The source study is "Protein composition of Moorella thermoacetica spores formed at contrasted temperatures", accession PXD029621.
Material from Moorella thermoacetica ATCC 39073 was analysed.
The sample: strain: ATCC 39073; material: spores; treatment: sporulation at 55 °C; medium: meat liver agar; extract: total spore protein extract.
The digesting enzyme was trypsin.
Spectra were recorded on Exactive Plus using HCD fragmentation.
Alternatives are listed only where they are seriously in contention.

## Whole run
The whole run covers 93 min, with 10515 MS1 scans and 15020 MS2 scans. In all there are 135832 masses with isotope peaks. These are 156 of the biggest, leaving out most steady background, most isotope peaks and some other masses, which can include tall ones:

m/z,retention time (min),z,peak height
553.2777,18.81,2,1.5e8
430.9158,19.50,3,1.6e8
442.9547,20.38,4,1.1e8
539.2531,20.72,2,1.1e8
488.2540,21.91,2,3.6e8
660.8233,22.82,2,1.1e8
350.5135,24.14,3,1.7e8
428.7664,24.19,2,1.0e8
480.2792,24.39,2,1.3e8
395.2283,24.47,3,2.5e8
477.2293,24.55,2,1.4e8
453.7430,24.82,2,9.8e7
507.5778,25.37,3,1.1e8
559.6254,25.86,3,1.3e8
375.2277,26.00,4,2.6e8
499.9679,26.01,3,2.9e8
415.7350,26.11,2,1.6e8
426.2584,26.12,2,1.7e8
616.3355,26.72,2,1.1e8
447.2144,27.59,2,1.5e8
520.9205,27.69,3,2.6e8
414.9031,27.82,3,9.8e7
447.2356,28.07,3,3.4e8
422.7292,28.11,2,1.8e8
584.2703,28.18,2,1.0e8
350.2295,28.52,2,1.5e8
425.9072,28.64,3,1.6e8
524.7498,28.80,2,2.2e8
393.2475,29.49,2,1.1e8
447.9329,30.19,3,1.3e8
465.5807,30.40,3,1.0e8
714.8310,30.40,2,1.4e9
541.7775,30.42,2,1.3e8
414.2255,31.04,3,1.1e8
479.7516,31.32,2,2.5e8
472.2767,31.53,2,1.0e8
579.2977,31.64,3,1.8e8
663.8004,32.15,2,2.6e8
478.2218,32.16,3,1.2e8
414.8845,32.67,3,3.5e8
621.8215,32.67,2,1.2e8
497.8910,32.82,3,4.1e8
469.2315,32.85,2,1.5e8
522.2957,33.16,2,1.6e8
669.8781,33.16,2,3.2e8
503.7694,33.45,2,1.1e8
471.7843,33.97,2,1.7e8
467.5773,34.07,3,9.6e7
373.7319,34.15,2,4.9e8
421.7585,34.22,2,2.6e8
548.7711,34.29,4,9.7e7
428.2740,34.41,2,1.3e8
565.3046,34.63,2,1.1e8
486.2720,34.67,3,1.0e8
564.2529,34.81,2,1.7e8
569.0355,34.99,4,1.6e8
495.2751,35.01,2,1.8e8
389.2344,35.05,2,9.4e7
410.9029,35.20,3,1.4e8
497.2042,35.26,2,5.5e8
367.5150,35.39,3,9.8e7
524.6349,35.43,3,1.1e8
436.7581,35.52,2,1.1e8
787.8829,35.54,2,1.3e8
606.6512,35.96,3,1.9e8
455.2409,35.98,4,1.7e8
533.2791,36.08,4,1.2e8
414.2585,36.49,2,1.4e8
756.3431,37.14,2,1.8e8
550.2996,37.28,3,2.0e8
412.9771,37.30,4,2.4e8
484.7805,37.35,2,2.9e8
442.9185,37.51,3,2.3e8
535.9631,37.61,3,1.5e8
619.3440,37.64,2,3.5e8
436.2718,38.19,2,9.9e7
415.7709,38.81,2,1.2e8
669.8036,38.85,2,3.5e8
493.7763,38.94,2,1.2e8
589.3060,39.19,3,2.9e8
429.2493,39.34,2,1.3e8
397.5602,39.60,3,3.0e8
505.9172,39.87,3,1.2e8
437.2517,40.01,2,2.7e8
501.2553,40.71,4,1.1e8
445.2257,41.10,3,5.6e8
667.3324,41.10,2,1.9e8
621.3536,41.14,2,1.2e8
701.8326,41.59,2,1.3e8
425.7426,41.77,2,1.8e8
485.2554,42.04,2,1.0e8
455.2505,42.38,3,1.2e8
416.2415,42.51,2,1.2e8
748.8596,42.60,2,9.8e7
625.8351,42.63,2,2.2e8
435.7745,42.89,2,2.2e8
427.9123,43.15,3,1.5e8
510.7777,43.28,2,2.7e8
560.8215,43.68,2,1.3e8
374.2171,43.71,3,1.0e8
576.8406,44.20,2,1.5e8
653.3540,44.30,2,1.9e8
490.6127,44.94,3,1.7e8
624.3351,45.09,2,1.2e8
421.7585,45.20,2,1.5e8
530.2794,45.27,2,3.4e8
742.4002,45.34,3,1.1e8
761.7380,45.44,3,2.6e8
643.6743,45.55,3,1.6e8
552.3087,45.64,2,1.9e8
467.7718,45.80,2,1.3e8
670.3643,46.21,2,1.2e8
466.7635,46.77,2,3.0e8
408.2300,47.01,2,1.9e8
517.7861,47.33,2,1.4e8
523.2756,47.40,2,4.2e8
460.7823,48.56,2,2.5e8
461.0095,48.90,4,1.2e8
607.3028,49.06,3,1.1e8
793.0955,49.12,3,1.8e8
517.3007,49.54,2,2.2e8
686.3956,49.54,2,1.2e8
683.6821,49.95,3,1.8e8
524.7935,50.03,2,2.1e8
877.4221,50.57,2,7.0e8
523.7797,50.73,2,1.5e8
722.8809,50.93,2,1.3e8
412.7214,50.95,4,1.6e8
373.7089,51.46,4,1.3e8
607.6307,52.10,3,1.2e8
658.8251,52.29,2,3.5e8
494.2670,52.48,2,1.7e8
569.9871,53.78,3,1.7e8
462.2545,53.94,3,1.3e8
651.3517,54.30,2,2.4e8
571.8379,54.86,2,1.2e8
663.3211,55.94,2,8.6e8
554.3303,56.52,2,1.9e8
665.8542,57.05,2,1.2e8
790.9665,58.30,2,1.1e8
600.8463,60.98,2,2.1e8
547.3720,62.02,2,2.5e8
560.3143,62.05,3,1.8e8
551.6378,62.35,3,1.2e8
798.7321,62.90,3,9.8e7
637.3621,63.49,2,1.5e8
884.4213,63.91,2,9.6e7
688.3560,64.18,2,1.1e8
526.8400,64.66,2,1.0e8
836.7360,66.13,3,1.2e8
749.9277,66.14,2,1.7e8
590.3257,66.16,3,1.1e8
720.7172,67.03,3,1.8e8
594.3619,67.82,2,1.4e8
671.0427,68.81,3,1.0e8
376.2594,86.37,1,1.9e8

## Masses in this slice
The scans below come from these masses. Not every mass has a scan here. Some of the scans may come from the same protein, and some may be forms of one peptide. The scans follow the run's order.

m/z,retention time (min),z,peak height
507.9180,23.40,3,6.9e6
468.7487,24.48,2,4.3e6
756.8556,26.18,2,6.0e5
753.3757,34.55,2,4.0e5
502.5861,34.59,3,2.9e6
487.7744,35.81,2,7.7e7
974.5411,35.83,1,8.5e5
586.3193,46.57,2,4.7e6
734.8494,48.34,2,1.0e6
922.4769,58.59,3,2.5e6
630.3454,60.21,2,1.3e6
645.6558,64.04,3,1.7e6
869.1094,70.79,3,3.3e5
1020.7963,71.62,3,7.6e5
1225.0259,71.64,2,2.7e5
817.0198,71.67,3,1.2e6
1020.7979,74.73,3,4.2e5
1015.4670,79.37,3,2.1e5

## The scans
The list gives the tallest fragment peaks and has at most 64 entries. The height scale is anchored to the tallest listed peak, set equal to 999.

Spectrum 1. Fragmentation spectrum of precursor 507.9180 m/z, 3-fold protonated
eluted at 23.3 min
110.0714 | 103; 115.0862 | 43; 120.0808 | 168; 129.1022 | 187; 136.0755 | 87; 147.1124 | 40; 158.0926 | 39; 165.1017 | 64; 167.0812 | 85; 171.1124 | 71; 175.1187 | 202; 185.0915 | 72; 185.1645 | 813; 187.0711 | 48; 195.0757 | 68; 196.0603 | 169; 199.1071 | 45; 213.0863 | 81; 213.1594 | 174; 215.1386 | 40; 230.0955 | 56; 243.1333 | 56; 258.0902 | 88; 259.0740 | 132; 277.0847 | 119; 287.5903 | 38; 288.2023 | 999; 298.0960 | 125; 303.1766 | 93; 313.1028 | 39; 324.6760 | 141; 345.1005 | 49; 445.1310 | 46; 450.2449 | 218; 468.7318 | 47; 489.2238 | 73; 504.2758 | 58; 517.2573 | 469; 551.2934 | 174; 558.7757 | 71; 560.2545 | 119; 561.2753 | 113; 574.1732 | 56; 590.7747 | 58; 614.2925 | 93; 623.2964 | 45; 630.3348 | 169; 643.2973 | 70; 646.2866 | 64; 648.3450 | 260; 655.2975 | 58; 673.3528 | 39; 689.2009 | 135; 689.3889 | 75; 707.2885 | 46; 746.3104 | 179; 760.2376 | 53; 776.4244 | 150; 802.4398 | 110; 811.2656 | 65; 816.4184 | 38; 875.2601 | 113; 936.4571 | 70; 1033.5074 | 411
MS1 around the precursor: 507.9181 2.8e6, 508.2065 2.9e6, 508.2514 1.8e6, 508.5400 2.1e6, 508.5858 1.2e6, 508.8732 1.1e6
Peak assignments:
m/z 158.0926: y1-NH3+
m/z 175.1187: y1+
m/z 185.1645: a2+
m/z 213.1594: b2+
m/z 215.1386: IE-CO internal
m/z 230.0955: PC[+57.0215]-CO internal
m/z 243.1333: IE internal
m/z 258.0902: PC[+57.0215] internal
m/z 259.0740: EM[+15.9949]-H2O internal
m/z 277.0847: EM[+15.9949] internal
m/z 288.2023: y2+
m/z 468.7318: y8++
m/z 504.2758: y4+
m/z 517.2573: y9++
m/z 558.7757: y10-CH4SO++
m/z 590.7747: y10++
m/z 623.2964: y11-CH4SO++
m/z 646.2866: y11-H2O++
m/z 655.2975: y11++
m/z 689.3889: y6+
m/z 776.4244: y7+
m/z 936.4571: y8+
m/z 1033.5074: y9+
Best match: VIEM[+15.9949]PC[+57.0215]SGKTDIR (prob. 99%)
Probably co-isolated: HC[+57.0215]M[+15.9949]EDADPTFAGR (3+, m/z 508.21): b2+ 298.0960, y3+ 303.1766, b3+ 445.1310, y4+ 450.2449, y5+ 551.2934, b4+ 574.1732, y6+ 648.3450, b5+ 689.2009, b6+ 760.2376, b7+ 875.2601

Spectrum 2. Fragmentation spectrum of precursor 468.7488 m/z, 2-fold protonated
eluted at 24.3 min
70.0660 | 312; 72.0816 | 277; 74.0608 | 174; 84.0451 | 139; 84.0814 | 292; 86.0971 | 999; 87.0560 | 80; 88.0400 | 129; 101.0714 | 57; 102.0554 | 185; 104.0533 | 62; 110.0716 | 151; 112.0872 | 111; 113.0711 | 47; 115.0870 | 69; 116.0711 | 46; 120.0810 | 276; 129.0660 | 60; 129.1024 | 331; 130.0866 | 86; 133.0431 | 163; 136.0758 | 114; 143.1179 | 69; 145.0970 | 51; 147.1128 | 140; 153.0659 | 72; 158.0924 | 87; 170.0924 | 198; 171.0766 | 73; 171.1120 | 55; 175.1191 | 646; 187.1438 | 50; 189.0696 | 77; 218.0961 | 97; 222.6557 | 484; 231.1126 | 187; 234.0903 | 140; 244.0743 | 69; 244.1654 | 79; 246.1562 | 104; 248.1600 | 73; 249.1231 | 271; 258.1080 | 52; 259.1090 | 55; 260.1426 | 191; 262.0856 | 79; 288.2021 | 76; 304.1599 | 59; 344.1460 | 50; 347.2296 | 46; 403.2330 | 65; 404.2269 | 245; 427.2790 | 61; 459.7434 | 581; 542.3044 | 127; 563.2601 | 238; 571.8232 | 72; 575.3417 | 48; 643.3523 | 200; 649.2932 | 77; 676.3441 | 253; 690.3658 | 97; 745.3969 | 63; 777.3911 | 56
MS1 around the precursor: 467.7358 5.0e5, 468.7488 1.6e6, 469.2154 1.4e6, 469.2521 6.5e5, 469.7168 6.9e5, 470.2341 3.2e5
Peak assignments:
m/z 74.0608: T immonium
m/z 84.0451: E-H2O immonium
m/z 86.0971: L/I immonium
m/z 88.0400: D immonium
m/z 102.0554: a1+
m/z 112.0872: R-NH3 immonium
m/z 120.0810: F immonium
m/z 158.0924: y1-NH3+
m/z 175.1191: y1+
m/z 249.1231: a2+
m/z 259.1090: b2-H2O+
m/z 288.2021: y2+
m/z 404.2269: y6++
m/z 427.2790: y3-NH3+
m/z 459.7434: precursor-H2O++
m/z 542.3044: y4-NH3+
m/z 643.3523: y5-NH3+
m/z 649.2932: b5+
Best match: EFTDRIR (prob. 35%)
Probably co-isolated: C[+57.0215]TLC[+57.0215]VER (2+, m/z 469.21): b2+ 262.0856, y2+ 304.1599, y3+ 403.2330, y4+ 563.2601, y5+ 676.3441, y6+ 777.3911

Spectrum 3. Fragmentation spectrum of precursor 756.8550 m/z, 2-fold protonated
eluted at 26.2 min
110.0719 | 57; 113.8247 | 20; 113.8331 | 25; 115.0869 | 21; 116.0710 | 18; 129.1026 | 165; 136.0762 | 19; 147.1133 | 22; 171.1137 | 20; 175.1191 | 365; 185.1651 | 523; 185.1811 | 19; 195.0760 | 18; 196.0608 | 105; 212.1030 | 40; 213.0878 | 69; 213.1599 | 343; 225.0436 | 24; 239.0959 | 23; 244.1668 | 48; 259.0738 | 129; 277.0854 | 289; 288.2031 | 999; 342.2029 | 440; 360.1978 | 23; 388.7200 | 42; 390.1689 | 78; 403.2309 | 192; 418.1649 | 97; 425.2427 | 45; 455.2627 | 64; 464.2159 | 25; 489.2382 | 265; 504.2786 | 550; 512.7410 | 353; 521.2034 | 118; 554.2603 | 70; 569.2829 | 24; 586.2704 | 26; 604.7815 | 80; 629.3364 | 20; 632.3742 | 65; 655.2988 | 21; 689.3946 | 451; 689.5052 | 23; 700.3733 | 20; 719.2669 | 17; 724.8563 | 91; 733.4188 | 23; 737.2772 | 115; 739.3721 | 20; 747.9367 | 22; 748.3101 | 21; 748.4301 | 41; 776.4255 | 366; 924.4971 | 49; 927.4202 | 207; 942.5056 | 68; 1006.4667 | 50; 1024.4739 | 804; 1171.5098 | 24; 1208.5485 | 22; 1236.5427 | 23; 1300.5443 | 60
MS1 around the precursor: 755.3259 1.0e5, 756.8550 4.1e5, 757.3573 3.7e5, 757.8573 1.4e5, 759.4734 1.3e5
Compared with scan 1, the neutral mass is about 9.04 Da lighter. The peaks in common include scan 1's b2+, y1+, y2+, y4+, y6+ and y7+. Moved by the same mass, divided by the ion's charge: scan 1's y8+ to 927.4202, y8++ to 464.2159, y9+ to 1024.4739, y9++ to 512.7410.
Peak assignments:
m/z 175.1191: y1+
m/z 185.1651: a2+
m/z 213.1599: b2+
m/z 259.0738: EM[+15.9949]-H2O internal
m/z 277.0854: EM[+15.9949] internal
m/z 288.2031: y2+
m/z 342.2029: b3+
m/z 388.7200: y7++
m/z 390.1689: IEM[+15.9949] internal
m/z 403.2309: y3+
m/z 425.2427: b4-CH4SO+
m/z 464.2159: y8++
m/z 489.2382: b4+
m/z 504.2786: y4+
m/z 512.7410: y9++
m/z 521.2034: PC[+47.9847]SGK internal
m/z 632.3742: y5+
m/z 689.3946: y6+
m/z 724.8563: precursor-CH4SO++
m/z 776.4255: y7+
m/z 927.4202: y8+
m/z 1006.4667: y9-H2O+
m/z 1024.4739: y9+
m/z 1171.5098: y10+
m/z 1300.5443: y11+
Best match: VIEM[+15.9949]PC[+47.9847]SGKTDIR (prob. 90%)

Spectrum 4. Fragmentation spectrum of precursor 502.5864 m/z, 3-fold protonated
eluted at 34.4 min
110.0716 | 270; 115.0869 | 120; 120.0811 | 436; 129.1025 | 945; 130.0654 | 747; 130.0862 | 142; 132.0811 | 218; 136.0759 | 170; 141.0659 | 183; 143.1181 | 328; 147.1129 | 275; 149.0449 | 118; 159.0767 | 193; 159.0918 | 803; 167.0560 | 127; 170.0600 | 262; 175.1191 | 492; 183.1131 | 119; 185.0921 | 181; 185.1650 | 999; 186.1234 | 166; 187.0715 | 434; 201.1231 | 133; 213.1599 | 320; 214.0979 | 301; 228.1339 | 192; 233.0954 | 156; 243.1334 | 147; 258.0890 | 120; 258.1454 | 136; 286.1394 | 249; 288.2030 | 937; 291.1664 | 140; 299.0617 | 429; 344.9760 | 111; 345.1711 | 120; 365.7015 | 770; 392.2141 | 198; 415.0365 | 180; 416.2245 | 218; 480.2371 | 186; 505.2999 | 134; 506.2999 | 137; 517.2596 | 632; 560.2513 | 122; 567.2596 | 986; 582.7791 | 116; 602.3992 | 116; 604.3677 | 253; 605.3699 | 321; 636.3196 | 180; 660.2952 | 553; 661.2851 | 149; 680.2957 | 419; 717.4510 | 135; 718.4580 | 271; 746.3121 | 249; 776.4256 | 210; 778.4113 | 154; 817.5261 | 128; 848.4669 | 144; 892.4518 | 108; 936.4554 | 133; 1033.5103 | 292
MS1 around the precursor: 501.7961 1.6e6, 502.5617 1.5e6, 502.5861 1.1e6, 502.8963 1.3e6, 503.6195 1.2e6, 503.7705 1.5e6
Relative to scan 1, this peptide measures about 15.99 Da lighter. Shared peaks include scan 1's b2+, y1+, y2+, y7+, y8+, y9+ and y9++. Shifted by that mass, divided by the ion's charge: that scan's y10++ to 582.7791.
Peak assignments:
m/z 175.1191: y1+
m/z 185.1650: a2+
m/z 213.1599: b2+
m/z 288.2030: y2+
m/z 517.2596: y9++
m/z 582.7791: y10++
m/z 776.4256: y7+
m/z 936.4554: y8+
m/z 1033.5103: y9+
Best match: VIEMPC[+57.0215]SGKTDIR (prob. 99%)
Probably co-isolated: GEVIVITSGK (2+, m/z 501.80): y1+ 147.1129, b2+ 187.0715, b3+ 286.1394, y3+ 291.1664, y4+ 392.2141, y5+ 505.2999, y6+ 604.3677, y7+ 717.4510

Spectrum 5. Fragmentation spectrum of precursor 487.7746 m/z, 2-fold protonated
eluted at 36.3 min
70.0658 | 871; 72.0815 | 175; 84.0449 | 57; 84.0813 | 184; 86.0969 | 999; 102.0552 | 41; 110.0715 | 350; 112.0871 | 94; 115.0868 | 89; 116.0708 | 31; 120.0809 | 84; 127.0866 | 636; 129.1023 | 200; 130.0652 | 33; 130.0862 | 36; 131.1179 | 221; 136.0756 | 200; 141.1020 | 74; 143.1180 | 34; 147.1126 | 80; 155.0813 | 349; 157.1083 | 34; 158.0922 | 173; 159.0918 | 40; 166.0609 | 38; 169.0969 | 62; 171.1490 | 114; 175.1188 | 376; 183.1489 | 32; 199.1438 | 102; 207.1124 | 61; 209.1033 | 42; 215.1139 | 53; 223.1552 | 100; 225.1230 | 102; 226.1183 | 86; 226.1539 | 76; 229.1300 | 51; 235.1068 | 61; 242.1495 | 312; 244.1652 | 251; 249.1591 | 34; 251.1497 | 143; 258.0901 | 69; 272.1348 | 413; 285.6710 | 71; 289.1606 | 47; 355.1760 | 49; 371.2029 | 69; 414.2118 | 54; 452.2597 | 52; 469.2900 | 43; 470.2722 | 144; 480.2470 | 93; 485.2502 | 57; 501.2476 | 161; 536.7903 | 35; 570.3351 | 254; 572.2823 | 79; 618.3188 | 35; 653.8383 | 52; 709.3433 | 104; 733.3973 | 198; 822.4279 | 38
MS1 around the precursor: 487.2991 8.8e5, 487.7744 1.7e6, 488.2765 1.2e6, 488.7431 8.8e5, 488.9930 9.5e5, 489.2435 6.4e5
Peak assignments:
m/z 70.0658: P immonium
m/z 84.0449: Q-NH3 immonium
m/z 86.0969: L/I immonium
m/z 112.0871: R-NH3 immonium
m/z 136.0756: Y immonium
m/z 157.1083: y1-H2O+
m/z 158.0922: y1-NH3+
m/z 175.1188: y1+
m/z 225.1230: b2-NH3+
m/z 242.1495: b2+
m/z 285.6710: y5++
m/z 570.3351: y5+
m/z 733.3973: y6+
Best match: LQYPANIR (prob. 85%)

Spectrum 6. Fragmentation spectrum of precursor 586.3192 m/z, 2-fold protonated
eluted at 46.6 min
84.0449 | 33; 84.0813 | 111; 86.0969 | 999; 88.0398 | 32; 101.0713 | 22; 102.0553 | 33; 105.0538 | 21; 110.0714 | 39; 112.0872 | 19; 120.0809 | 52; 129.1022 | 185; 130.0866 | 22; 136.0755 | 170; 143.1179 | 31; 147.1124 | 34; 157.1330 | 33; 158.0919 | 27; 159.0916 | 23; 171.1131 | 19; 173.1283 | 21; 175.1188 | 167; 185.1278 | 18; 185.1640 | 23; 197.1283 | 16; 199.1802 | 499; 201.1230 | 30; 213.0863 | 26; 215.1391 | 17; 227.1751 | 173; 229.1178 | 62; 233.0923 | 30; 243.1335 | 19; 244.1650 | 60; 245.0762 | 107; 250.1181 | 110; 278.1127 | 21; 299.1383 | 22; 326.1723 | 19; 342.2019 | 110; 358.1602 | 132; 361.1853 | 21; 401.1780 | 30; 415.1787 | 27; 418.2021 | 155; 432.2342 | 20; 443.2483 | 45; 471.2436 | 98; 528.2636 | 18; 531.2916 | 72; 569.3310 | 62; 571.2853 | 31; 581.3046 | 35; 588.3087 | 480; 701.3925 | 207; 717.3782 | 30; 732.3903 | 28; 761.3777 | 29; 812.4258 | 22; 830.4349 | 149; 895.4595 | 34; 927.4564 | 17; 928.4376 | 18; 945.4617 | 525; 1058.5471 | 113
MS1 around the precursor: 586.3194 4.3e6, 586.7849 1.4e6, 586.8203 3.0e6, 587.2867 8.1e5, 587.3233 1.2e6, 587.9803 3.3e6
Peak assignments:
m/z 84.0449: E-H2O immonium
m/z 86.0969: L/I immonium
m/z 88.0398: D immonium
m/z 102.0553: E immonium
m/z 112.0872: R-NH3 immonium
m/z 143.1179: IG-CO internal
m/z 158.0919: y1-NH3+
m/z 171.1131: IG internal
m/z 175.1188: y1+
m/z 199.1802: a2+
m/z 201.1230: LD-CO internal
m/z 215.1391: EI-CO internal
m/z 227.1751: b2+
m/z 229.1178: LD internal
m/z 243.1335: EI internal
m/z 245.0762: DE internal
m/z 342.2019: b3+
m/z 358.1602: LDE internal
m/z 361.1853: y3+
m/z 401.1780: y4-NH3+
m/z 415.1787: DEIG internal
m/z 418.2021: y4+
m/z 443.2483: a4+
m/z 471.2436: b4+
m/z 531.2916: y5+
m/z 571.2853: y6-NH3+
m/z 588.3087: y6+
m/z 701.3925: y7+
m/z 812.4258: y8-H2O+
m/z 830.4349: y8+
m/z 927.4564: y9-H2O+
m/z 928.4376: y9-NH3+
m/z 945.4617: y9+
m/z 1058.5471: y10+
Best match: ILDEIGIGGER (prob. 99%)

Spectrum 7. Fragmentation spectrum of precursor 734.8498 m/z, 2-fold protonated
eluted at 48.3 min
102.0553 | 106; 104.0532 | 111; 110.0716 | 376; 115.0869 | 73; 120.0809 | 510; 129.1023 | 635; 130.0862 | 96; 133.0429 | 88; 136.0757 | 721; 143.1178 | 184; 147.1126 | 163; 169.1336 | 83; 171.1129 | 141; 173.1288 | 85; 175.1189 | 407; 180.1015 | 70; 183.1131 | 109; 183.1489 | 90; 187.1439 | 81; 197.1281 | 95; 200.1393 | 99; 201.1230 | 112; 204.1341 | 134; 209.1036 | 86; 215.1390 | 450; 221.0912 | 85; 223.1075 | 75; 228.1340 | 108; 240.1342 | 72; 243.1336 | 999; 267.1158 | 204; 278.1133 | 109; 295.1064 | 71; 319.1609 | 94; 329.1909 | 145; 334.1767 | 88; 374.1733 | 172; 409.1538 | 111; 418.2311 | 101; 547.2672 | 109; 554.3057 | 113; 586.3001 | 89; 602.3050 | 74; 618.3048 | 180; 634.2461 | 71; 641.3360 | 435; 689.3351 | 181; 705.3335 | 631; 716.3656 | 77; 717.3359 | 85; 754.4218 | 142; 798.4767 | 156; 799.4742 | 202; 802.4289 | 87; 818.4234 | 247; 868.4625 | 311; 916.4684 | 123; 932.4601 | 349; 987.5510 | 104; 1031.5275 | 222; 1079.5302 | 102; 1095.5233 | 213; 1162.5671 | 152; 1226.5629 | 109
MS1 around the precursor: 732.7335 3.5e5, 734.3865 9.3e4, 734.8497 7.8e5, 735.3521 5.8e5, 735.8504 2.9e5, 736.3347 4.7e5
Peak assignments:
m/z 102.0553: E immonium
m/z 104.0532: M immonium
m/z 136.0757: Y immonium
m/z 173.1288: LS-CO internal
m/z 175.1189: y1+
m/z 183.1131: LS-H2O internal
m/z 200.1393: NL-CO internal
m/z 201.1230: LS internal
m/z 215.1390: a2+
m/z 228.1340: NL internal
m/z 243.1336: b2+
m/z 278.1133: YN internal
m/z 329.1909: y3+
m/z 374.1733: b3+
m/z 409.1538: MYN internal
m/z 547.2672: y5+
m/z 554.3057: y6-CH4SO+
m/z 618.3048: y6+
m/z 641.3360: y7-CH4SO+
m/z 705.3335: y7+
m/z 754.4218: y8-CH4SO+
m/z 818.4234: y8+
m/z 868.4625: y9-CH4SO+
m/z 932.4601: y9+
m/z 1031.5275: y10-CH4SO+
m/z 1095.5233: y10+
m/z 1162.5671: y11-CH4SO+
m/z 1226.5629: y11+
Best match: LEMYNLSAAM[+15.9949]GPR (prob. 99%)

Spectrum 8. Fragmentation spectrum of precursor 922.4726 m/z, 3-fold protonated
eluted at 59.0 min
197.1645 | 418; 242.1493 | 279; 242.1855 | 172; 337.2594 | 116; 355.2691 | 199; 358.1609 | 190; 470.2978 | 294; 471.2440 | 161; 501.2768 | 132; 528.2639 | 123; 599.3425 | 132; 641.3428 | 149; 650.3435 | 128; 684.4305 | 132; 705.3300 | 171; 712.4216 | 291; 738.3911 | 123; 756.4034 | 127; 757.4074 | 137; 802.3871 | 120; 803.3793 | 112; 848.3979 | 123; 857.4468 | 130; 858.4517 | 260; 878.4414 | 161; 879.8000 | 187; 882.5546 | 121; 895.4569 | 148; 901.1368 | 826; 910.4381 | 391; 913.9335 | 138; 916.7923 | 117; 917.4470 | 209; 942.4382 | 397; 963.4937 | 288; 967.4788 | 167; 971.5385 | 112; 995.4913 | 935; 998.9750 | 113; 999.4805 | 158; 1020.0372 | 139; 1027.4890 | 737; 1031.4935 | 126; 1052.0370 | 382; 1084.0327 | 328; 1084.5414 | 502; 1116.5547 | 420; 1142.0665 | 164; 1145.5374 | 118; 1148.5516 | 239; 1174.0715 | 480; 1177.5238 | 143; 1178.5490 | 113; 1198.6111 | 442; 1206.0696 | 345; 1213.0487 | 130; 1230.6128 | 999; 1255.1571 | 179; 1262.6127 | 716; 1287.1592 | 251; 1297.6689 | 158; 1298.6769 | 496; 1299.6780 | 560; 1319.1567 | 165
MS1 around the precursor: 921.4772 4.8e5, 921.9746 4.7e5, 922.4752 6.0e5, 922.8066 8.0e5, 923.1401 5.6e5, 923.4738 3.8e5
Peak assignments:
m/z 242.1855: b2+
m/z 337.2594: b3-H2O+
m/z 355.2691: b3+
m/z 358.1609: LDE internal
m/z 470.2978: b4+
m/z 471.2440: ILDE internal
m/z 599.3425: b5+
m/z 684.4305: a6+
m/z 705.3300: y7+
m/z 712.4216: b6+
m/z 901.1368: precursor-CH4SO+++
m/z 910.4381: y17-CH4SO++
m/z 913.9335: y16++
m/z 916.7923: precursor-NH3+++
m/z 942.4382: y17++
m/z 995.4913: y19-CH4SO++
m/z 998.9750: y18++
m/z 999.4805: y18++ 13C
m/z 1027.4890: y19++
m/z 1052.0370: y20-CH4SO++
m/z 1084.0327: y20++
m/z 1084.5414: y20++ 13C
m/z 1116.5547: y21-CH4SO++
m/z 1148.5516: y21++
m/z 1174.0715: y22-CH4SO++
m/z 1206.0696: y22++
m/z 1230.6128: y23-CH4SO++
m/z 1262.6127: y23++
m/z 1287.1592: y24-CH4SO++
m/z 1319.1567: y24++
Best match: KILDEIGIGGERLEM[+15.9949]YNLSAAM[+15.9949]GPR (prob. 90%)

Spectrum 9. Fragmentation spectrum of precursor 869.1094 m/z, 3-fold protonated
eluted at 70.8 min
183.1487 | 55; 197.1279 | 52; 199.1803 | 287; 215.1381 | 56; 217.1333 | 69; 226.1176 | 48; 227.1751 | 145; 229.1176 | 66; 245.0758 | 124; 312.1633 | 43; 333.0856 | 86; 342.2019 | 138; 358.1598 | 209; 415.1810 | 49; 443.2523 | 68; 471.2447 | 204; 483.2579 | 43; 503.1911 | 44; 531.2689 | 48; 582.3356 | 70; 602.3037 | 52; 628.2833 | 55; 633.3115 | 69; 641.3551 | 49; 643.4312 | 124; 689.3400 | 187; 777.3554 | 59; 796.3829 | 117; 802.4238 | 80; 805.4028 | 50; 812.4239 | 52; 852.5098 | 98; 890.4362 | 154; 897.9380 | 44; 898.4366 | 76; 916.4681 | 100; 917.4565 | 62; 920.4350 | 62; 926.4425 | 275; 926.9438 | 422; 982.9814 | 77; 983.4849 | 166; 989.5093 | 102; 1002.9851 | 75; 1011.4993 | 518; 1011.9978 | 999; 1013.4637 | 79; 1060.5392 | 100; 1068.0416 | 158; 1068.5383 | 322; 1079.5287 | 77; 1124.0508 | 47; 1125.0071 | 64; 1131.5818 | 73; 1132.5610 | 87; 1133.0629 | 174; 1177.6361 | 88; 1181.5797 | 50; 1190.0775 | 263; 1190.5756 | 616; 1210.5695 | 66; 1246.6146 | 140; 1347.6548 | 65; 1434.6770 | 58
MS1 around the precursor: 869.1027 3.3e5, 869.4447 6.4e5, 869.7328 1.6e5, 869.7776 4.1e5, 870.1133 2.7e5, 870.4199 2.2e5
Relative to scan 6, this peptide measures about 1433.68 Da heavier. The peaks in common include scan 6's b2+, b3+ and b4+.
Peak assignments:
m/z 199.1803: a2+
m/z 227.1751: b2+
m/z 229.1176: LD internal
m/z 245.0758: DE internal
m/z 312.1633: y3-NH3+
m/z 342.2019: b3+
m/z 358.1598: LDE internal
m/z 415.1810: DEIG internal
m/z 443.2523: a4+
m/z 471.2447: b4+
m/z 531.2689: y5+
m/z 602.3037: y6+
m/z 641.3551: b6+
m/z 689.3400: y7+
m/z 796.3829: y14-NH3++
m/z 802.4238: y8+
m/z 897.9380: y16++
m/z 898.4366: y16++ 13C
m/z 916.4681: y9+
m/z 926.4425: y17++
m/z 926.9438: y17++ 13C
m/z 982.9814: y18++
m/z 983.4849: y18++ 13C
m/z 1002.9851: y19-NH3++
m/z 1011.4993: y19++
m/z 1011.9978: y19++ 13C
m/z 1068.0416: y20++
m/z 1068.5383: y20++ 13C
m/z 1079.5287: y10+
m/z 1124.0508: y21-NH3++
m/z 1132.5610: y21++
m/z 1133.0629: y21++ 13C
m/z 1190.0775: y22++
m/z 1190.5756: y22++ 13C
m/z 1210.5695: y11+
m/z 1246.6146: y23++
m/z 1434.6770: y13-H2O+
Best match: ILDEIGIGGERLEMYNLSAAMGPR (prob. 99%)

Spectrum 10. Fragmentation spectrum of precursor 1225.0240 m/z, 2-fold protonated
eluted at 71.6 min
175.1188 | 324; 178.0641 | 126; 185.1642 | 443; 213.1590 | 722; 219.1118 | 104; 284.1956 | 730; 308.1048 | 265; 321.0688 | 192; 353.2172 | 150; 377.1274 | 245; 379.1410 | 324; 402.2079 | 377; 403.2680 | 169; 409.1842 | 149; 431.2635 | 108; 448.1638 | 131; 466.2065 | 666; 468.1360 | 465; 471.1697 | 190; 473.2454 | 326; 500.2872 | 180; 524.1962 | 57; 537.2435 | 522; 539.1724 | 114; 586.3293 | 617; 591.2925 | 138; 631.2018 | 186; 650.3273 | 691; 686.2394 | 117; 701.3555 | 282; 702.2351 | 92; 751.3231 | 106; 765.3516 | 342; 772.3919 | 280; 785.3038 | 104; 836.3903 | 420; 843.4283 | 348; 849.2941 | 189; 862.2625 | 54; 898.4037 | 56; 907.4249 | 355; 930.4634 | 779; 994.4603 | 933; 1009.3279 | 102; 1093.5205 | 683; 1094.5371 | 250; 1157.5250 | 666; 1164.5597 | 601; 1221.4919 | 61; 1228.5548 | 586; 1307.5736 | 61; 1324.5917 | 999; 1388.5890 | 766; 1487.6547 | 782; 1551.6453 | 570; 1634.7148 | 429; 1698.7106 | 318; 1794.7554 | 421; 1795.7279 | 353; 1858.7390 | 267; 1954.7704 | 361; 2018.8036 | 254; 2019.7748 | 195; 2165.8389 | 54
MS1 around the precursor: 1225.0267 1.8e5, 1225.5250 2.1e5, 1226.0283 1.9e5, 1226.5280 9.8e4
Peak assignments:
m/z 175.1188: y1+
m/z 185.1642: a2+
m/z 213.1590: b2+
m/z 219.1118: AF internal
m/z 284.1956: b3+
m/z 308.1048: FC[+57.0215] internal
m/z 321.0688: C[+57.0215]C[+57.0215] internal
m/z 379.1410: AFC[+57.0215] internal
m/z 402.2079: y4-CH4SO+
m/z 403.2680: a4+
m/z 409.1842: y3+
m/z 431.2635: b4+
m/z 466.2065: y4+
m/z 468.1360: FC[+57.0215]C[+57.0215] internal
m/z 471.1697: C[+57.0215]FY internal
m/z 473.2454: y5-CH4SO+
m/z 537.2435: y5+
m/z 539.1724: AFC[+57.0215]C[+57.0215] internal
m/z 586.3293: y6-CH4SO+
m/z 591.2925: b5+
m/z 631.2018: C[+57.0215]C[+57.0215]FY internal
m/z 650.3273: y6+
m/z 701.3555: y7-CH4SO+
m/z 751.3231: b6+
m/z 765.3516: y7+
m/z 772.3919: y8-CH4SO+
m/z 836.3903: y8+
m/z 843.4283: y9-CH4SO+
m/z 907.4249: y9+
m/z 930.4634: y10-CH4SO+
m/z 994.4603: y10+
m/z 1093.5205: y11-CH4SO+
m/z 1157.5250: y11+
m/z 1164.5597: y12-CH4SO+
m/z 1221.4919: b9+
m/z 1228.5548: y12+
m/z 1324.5917: y13-CH4SO+
m/z 1388.5890: y13+
m/z 1487.6547: y14-CH4SO+
m/z 1551.6453: y14+
m/z 1634.7148: y15-CH4SO+
m/z 1698.7106: y15+
m/z 1794.7554: y16-CH4SO+
m/z 1858.7390: y16+
m/z 1954.7704: y17-CH4SO+
m/z 2018.8036: y17+
m/z 2165.8389: y18+
Best match: IVAFC[+57.0215]C[+57.0215]FYC[+57.0215]AYSAADLAGSM[+15.9949]R (prob. 99%)

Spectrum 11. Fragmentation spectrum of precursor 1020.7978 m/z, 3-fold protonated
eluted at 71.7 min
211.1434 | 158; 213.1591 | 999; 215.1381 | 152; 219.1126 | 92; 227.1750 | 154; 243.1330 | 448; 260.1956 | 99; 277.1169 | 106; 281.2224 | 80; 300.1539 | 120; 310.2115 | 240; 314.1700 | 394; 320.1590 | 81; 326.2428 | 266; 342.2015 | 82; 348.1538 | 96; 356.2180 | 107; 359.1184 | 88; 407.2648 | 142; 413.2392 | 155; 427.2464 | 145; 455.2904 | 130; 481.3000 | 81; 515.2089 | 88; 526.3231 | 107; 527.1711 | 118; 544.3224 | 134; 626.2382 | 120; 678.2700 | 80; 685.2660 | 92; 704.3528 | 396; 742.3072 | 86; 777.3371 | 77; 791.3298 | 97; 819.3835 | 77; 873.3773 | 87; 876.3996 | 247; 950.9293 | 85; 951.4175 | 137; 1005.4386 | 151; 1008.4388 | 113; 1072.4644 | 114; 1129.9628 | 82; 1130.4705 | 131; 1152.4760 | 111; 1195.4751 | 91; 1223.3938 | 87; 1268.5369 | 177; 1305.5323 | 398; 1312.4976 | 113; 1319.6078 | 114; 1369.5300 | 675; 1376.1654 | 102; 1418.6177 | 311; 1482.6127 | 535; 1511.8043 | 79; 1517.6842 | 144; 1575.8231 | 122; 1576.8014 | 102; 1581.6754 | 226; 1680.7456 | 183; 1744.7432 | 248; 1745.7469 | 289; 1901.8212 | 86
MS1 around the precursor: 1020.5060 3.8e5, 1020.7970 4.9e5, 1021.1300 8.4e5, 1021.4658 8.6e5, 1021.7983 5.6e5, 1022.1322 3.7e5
Peak assignments:
m/z 213.1591: b2+
m/z 215.1381: LE-CO internal
m/z 219.1126: AF internal
m/z 227.1750: LL internal
m/z 243.1330: LE internal
m/z 260.1956: y2+
m/z 277.1169: FE internal
m/z 314.1700: LEA internal
m/z 320.1590: GVY internal
m/z 326.2428: b3+
m/z 348.1538: EAF internal
m/z 356.2180: LLE internal
m/z 359.1184: DGAD internal
m/z 407.2648: y3+
m/z 455.2904: b4+
m/z 526.3231: b5+
m/z 544.3224: y4+
m/z 685.2660: y11++
m/z 704.3528: y5+
m/z 819.3835: y6+
m/z 876.3996: y7+
m/z 950.9293: y16++
m/z 1005.4386: y8+
m/z 1008.4388: y17++
m/z 1072.4644: y19++
m/z 1129.9628: y20++
m/z 1130.4705: y20++ 13C
m/z 1152.4760: y9+
m/z 1305.5323: y11-CH4SO+
m/z 1312.4976: y10+
m/z 1369.5300: y11+
m/z 1418.6177: y12-CH4SO+
m/z 1482.6127: y12+
m/z 1517.6842: y13-CH4SO+
m/z 1581.6754: y13+
m/z 1680.7456: y14-CH4SO+
m/z 1744.7432: y14+
m/z 1745.7469: y14+ 13C
Best match: VLLEAFEDGADGVYVLGC[+57.0215]M[+15.9949]EGDC[+57.0215]HFLK (prob. 99%)

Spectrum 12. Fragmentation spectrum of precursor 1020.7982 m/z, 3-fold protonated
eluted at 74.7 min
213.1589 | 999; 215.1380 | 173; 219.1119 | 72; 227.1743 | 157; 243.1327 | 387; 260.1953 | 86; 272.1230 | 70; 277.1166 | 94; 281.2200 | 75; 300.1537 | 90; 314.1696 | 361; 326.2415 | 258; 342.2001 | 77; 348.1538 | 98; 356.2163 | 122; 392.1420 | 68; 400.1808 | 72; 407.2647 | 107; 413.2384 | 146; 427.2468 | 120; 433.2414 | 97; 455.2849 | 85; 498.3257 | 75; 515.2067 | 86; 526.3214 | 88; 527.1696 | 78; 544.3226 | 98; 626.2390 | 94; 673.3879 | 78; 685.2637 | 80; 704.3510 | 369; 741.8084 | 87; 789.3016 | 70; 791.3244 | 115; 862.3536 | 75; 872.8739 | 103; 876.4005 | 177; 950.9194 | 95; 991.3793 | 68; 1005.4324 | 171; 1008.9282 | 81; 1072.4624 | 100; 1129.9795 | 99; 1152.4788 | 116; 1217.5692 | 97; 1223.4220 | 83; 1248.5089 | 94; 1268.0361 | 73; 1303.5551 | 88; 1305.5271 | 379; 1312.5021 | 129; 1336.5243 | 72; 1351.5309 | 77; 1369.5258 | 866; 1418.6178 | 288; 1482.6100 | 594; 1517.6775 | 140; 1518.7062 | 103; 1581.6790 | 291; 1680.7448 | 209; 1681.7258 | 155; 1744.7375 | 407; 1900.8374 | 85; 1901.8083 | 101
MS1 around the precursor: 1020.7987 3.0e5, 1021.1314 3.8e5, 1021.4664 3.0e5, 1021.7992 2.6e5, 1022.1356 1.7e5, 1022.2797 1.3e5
Same precursor as scan 11, but 3 min later. Recurring here: scan 11's y11+, y11++, y12+, y13+, y14+, y16++, y19++ and y20++.
Peak assignments:
m/z 213.1589: b2+
m/z 215.1380: LE-CO internal
m/z 219.1119: AF internal
m/z 227.1743: LL internal
m/z 243.1327: LE internal
m/z 260.1953: y2+
m/z 272.1230: DGV internal
m/z 277.1166: FE internal
m/z 314.1696: LEA internal
m/z 326.2415: b3+
m/z 348.1538: EAF internal
m/z 356.2163: LLE internal
m/z 392.1420: FED internal
m/z 407.2647: y3+
m/z 433.2414: YVLG internal
m/z 455.2849: b4+
m/z 498.3257: a5+
m/z 526.3214: b5+
m/z 544.3226: y4+
m/z 673.3879: b6+
m/z 685.2637: y11++
m/z 704.3510: y5+
m/z 741.8084: y12++
m/z 872.8739: y14++
m/z 876.4005: y7+
m/z 950.9194: y16++
m/z 1005.4324: y8+
m/z 1072.4624: y19++
m/z 1129.9795: y20++
m/z 1152.4788: y9+
m/z 1217.5692: b12+
m/z 1248.5089: y10-CH4SO+
m/z 1268.0361: y22++
m/z 1303.5551: y23++
m/z 1305.5271: y11-CH4SO+
m/z 1312.5021: y10+
m/z 1351.5309: y11-H2O+
m/z 1369.5258: y11+
m/z 1418.6178: y12-CH4SO+
m/z 1482.6100: y12+
m/z 1517.6775: y13-CH4SO+
m/z 1581.6790: y13+
m/z 1680.7448: y14-CH4SO+
m/z 1744.7375: y14+
m/z 1900.8374: y16+
Best match: VLLEAFEDGADGVYVLGC[+57.0215]M[+15.9949]EGDC[+57.0215]HFLK (prob. 99%)

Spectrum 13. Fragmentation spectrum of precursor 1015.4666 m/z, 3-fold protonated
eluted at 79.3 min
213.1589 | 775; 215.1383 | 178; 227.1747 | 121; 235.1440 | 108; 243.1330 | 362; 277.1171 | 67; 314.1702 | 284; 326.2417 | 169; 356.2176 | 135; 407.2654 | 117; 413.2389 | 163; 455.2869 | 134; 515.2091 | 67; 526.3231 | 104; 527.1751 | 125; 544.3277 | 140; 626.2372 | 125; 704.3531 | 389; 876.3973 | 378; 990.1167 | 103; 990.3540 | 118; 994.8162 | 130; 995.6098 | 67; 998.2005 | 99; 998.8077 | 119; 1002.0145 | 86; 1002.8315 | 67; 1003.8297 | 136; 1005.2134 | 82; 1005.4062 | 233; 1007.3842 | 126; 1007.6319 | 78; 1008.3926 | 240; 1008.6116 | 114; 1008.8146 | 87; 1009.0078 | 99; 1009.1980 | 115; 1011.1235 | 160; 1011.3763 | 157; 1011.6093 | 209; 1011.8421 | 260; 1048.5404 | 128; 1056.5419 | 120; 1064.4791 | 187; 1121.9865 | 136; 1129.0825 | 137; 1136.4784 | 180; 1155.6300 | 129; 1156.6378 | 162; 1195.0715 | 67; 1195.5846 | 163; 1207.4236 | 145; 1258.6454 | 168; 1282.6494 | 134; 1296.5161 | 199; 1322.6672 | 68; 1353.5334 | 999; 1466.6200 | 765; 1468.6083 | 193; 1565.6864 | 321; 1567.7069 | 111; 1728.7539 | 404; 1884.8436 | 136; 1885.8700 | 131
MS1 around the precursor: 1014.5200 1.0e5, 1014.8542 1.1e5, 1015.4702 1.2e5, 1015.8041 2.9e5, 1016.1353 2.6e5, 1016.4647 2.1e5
Compared with scan 11, the neutral mass is about 15.99 Da lighter. Shared peaks include scan 11's b2+, b3+, b4+, b5+, y3+, y4+, y5+ and y7+. Moved by the same mass: scan 11's y9+ to 1136.4784, y10+ to 1296.5161, y11+ to 1353.5334, y12+ to 1466.6200, y13+ to 1565.6864.
Peak assignments:
m/z 213.1589: b2+
m/z 215.1383: LE-CO internal
m/z 227.1747: LL internal
m/z 243.1330: LE internal
m/z 277.1171: FE internal
m/z 314.1702: LEA internal
m/z 326.2417: b3+
m/z 356.2176: LLE internal
m/z 407.2654: y3+
m/z 455.2869: b4+
m/z 526.3231: b5+
m/z 544.3277: y4+
m/z 704.3531: y5+
m/z 876.3973: y7+
m/z 1064.4791: y19++
m/z 1121.9865: y20++
m/z 1136.4784: y9+
m/z 1296.5161: y10+
m/z 1353.5334: y11+
m/z 1466.6200: y12+
m/z 1565.6864: y13+
m/z 1728.7539: y14+
m/z 1884.8436: y16+
Best match: VLLEAFEDGADGVYVLGC[+57.0215]MEGDC[+57.0215]HFLK (prob. 99%)

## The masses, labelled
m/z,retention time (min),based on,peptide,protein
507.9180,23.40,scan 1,VIEM[+15.9949]PC[+57.0215]SGKTDIR,F420-non-reducing hydrogenase subunit D (Q2RJ82)
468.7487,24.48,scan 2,EFTDRIR (only a guess),"F420-non-reducing hydrogenase subunit D (Q2RJ82), if the peptide is right"
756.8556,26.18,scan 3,VIEM[+15.9949]PC[+47.9847]SGKTDIR,F420-non-reducing hydrogenase subunit D (Q2RJ82)
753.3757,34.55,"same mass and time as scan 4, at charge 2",VIEMPC[+57.0215]SGKTDIR,F420-non-reducing hydrogenase subunit D (Q2RJ82)
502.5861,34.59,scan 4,VIEMPC[+57.0215]SGKTDIR,F420-non-reducing hydrogenase subunit D (Q2RJ82)
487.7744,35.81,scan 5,LQYPANIR,F420-non-reducing hydrogenase subunit D (Q2RJ82)
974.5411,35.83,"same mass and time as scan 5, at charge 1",LQYPANIR,F420-non-reducing hydrogenase subunit D (Q2RJ82)
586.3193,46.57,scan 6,ILDEIGIGGER,F420-non-reducing hydrogenase subunit D (Q2RJ82)
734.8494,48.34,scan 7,LEMYNLSAAM[+15.9949]GPR,F420-non-reducing hydrogenase subunit D (Q2RJ82)
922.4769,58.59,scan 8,KILDEIGIGGERLEM[+15.9949]YNLSAAM[+15.9949]GPR,F420-non-reducing hydrogenase subunit D (Q2RJ82)
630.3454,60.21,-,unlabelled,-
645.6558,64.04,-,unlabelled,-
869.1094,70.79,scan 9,ILDEIGIGGERLEMYNLSAAMGPR,F420-non-reducing hydrogenase subunit D (Q2RJ82)
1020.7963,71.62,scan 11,VLLEAFEDGADGVYVLGC[+57.0215]M[+15.9949]EGDC[+57.0215]HFLK,F420-non-reducing hydrogenase subunit D (Q2RJ82)
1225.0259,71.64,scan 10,IVAFC[+57.0215]C[+57.0215]FYC[+57.0215]AYSAADLAGSM[+15.9949]R,F420-non-reducing hydrogenase subunit D (Q2RJ82)
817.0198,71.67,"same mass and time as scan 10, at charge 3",IVAFC[+57.0215]C[+57.0215]FYC[+57.0215]AYSAADLAGSM[+15.9949]R,F420-non-reducing hydrogenase subunit D (Q2RJ82)
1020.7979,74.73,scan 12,VLLEAFEDGADGVYVLGC[+57.0215]M[+15.9949]EGDC[+57.0215]HFLK,F420-non-reducing hydrogenase subunit D (Q2RJ82)
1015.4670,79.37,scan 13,VLLEAFEDGADGVYVLGC[+57.0215]MEGDC[+57.0215]HFLK,F420-non-reducing hydrogenase subunit D (Q2RJ82)

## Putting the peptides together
- Scans 1, 3, 4, 5, 6, 7, 8, 9, 10, 11, 12 and 13: 8 peptides of F420-non-reducing hydrogenase subunit D (Moth_1193, Q2RJ82). These scans cover residues 8-76 and 90-114 of its 152 residues. Scan 2 may belong here too.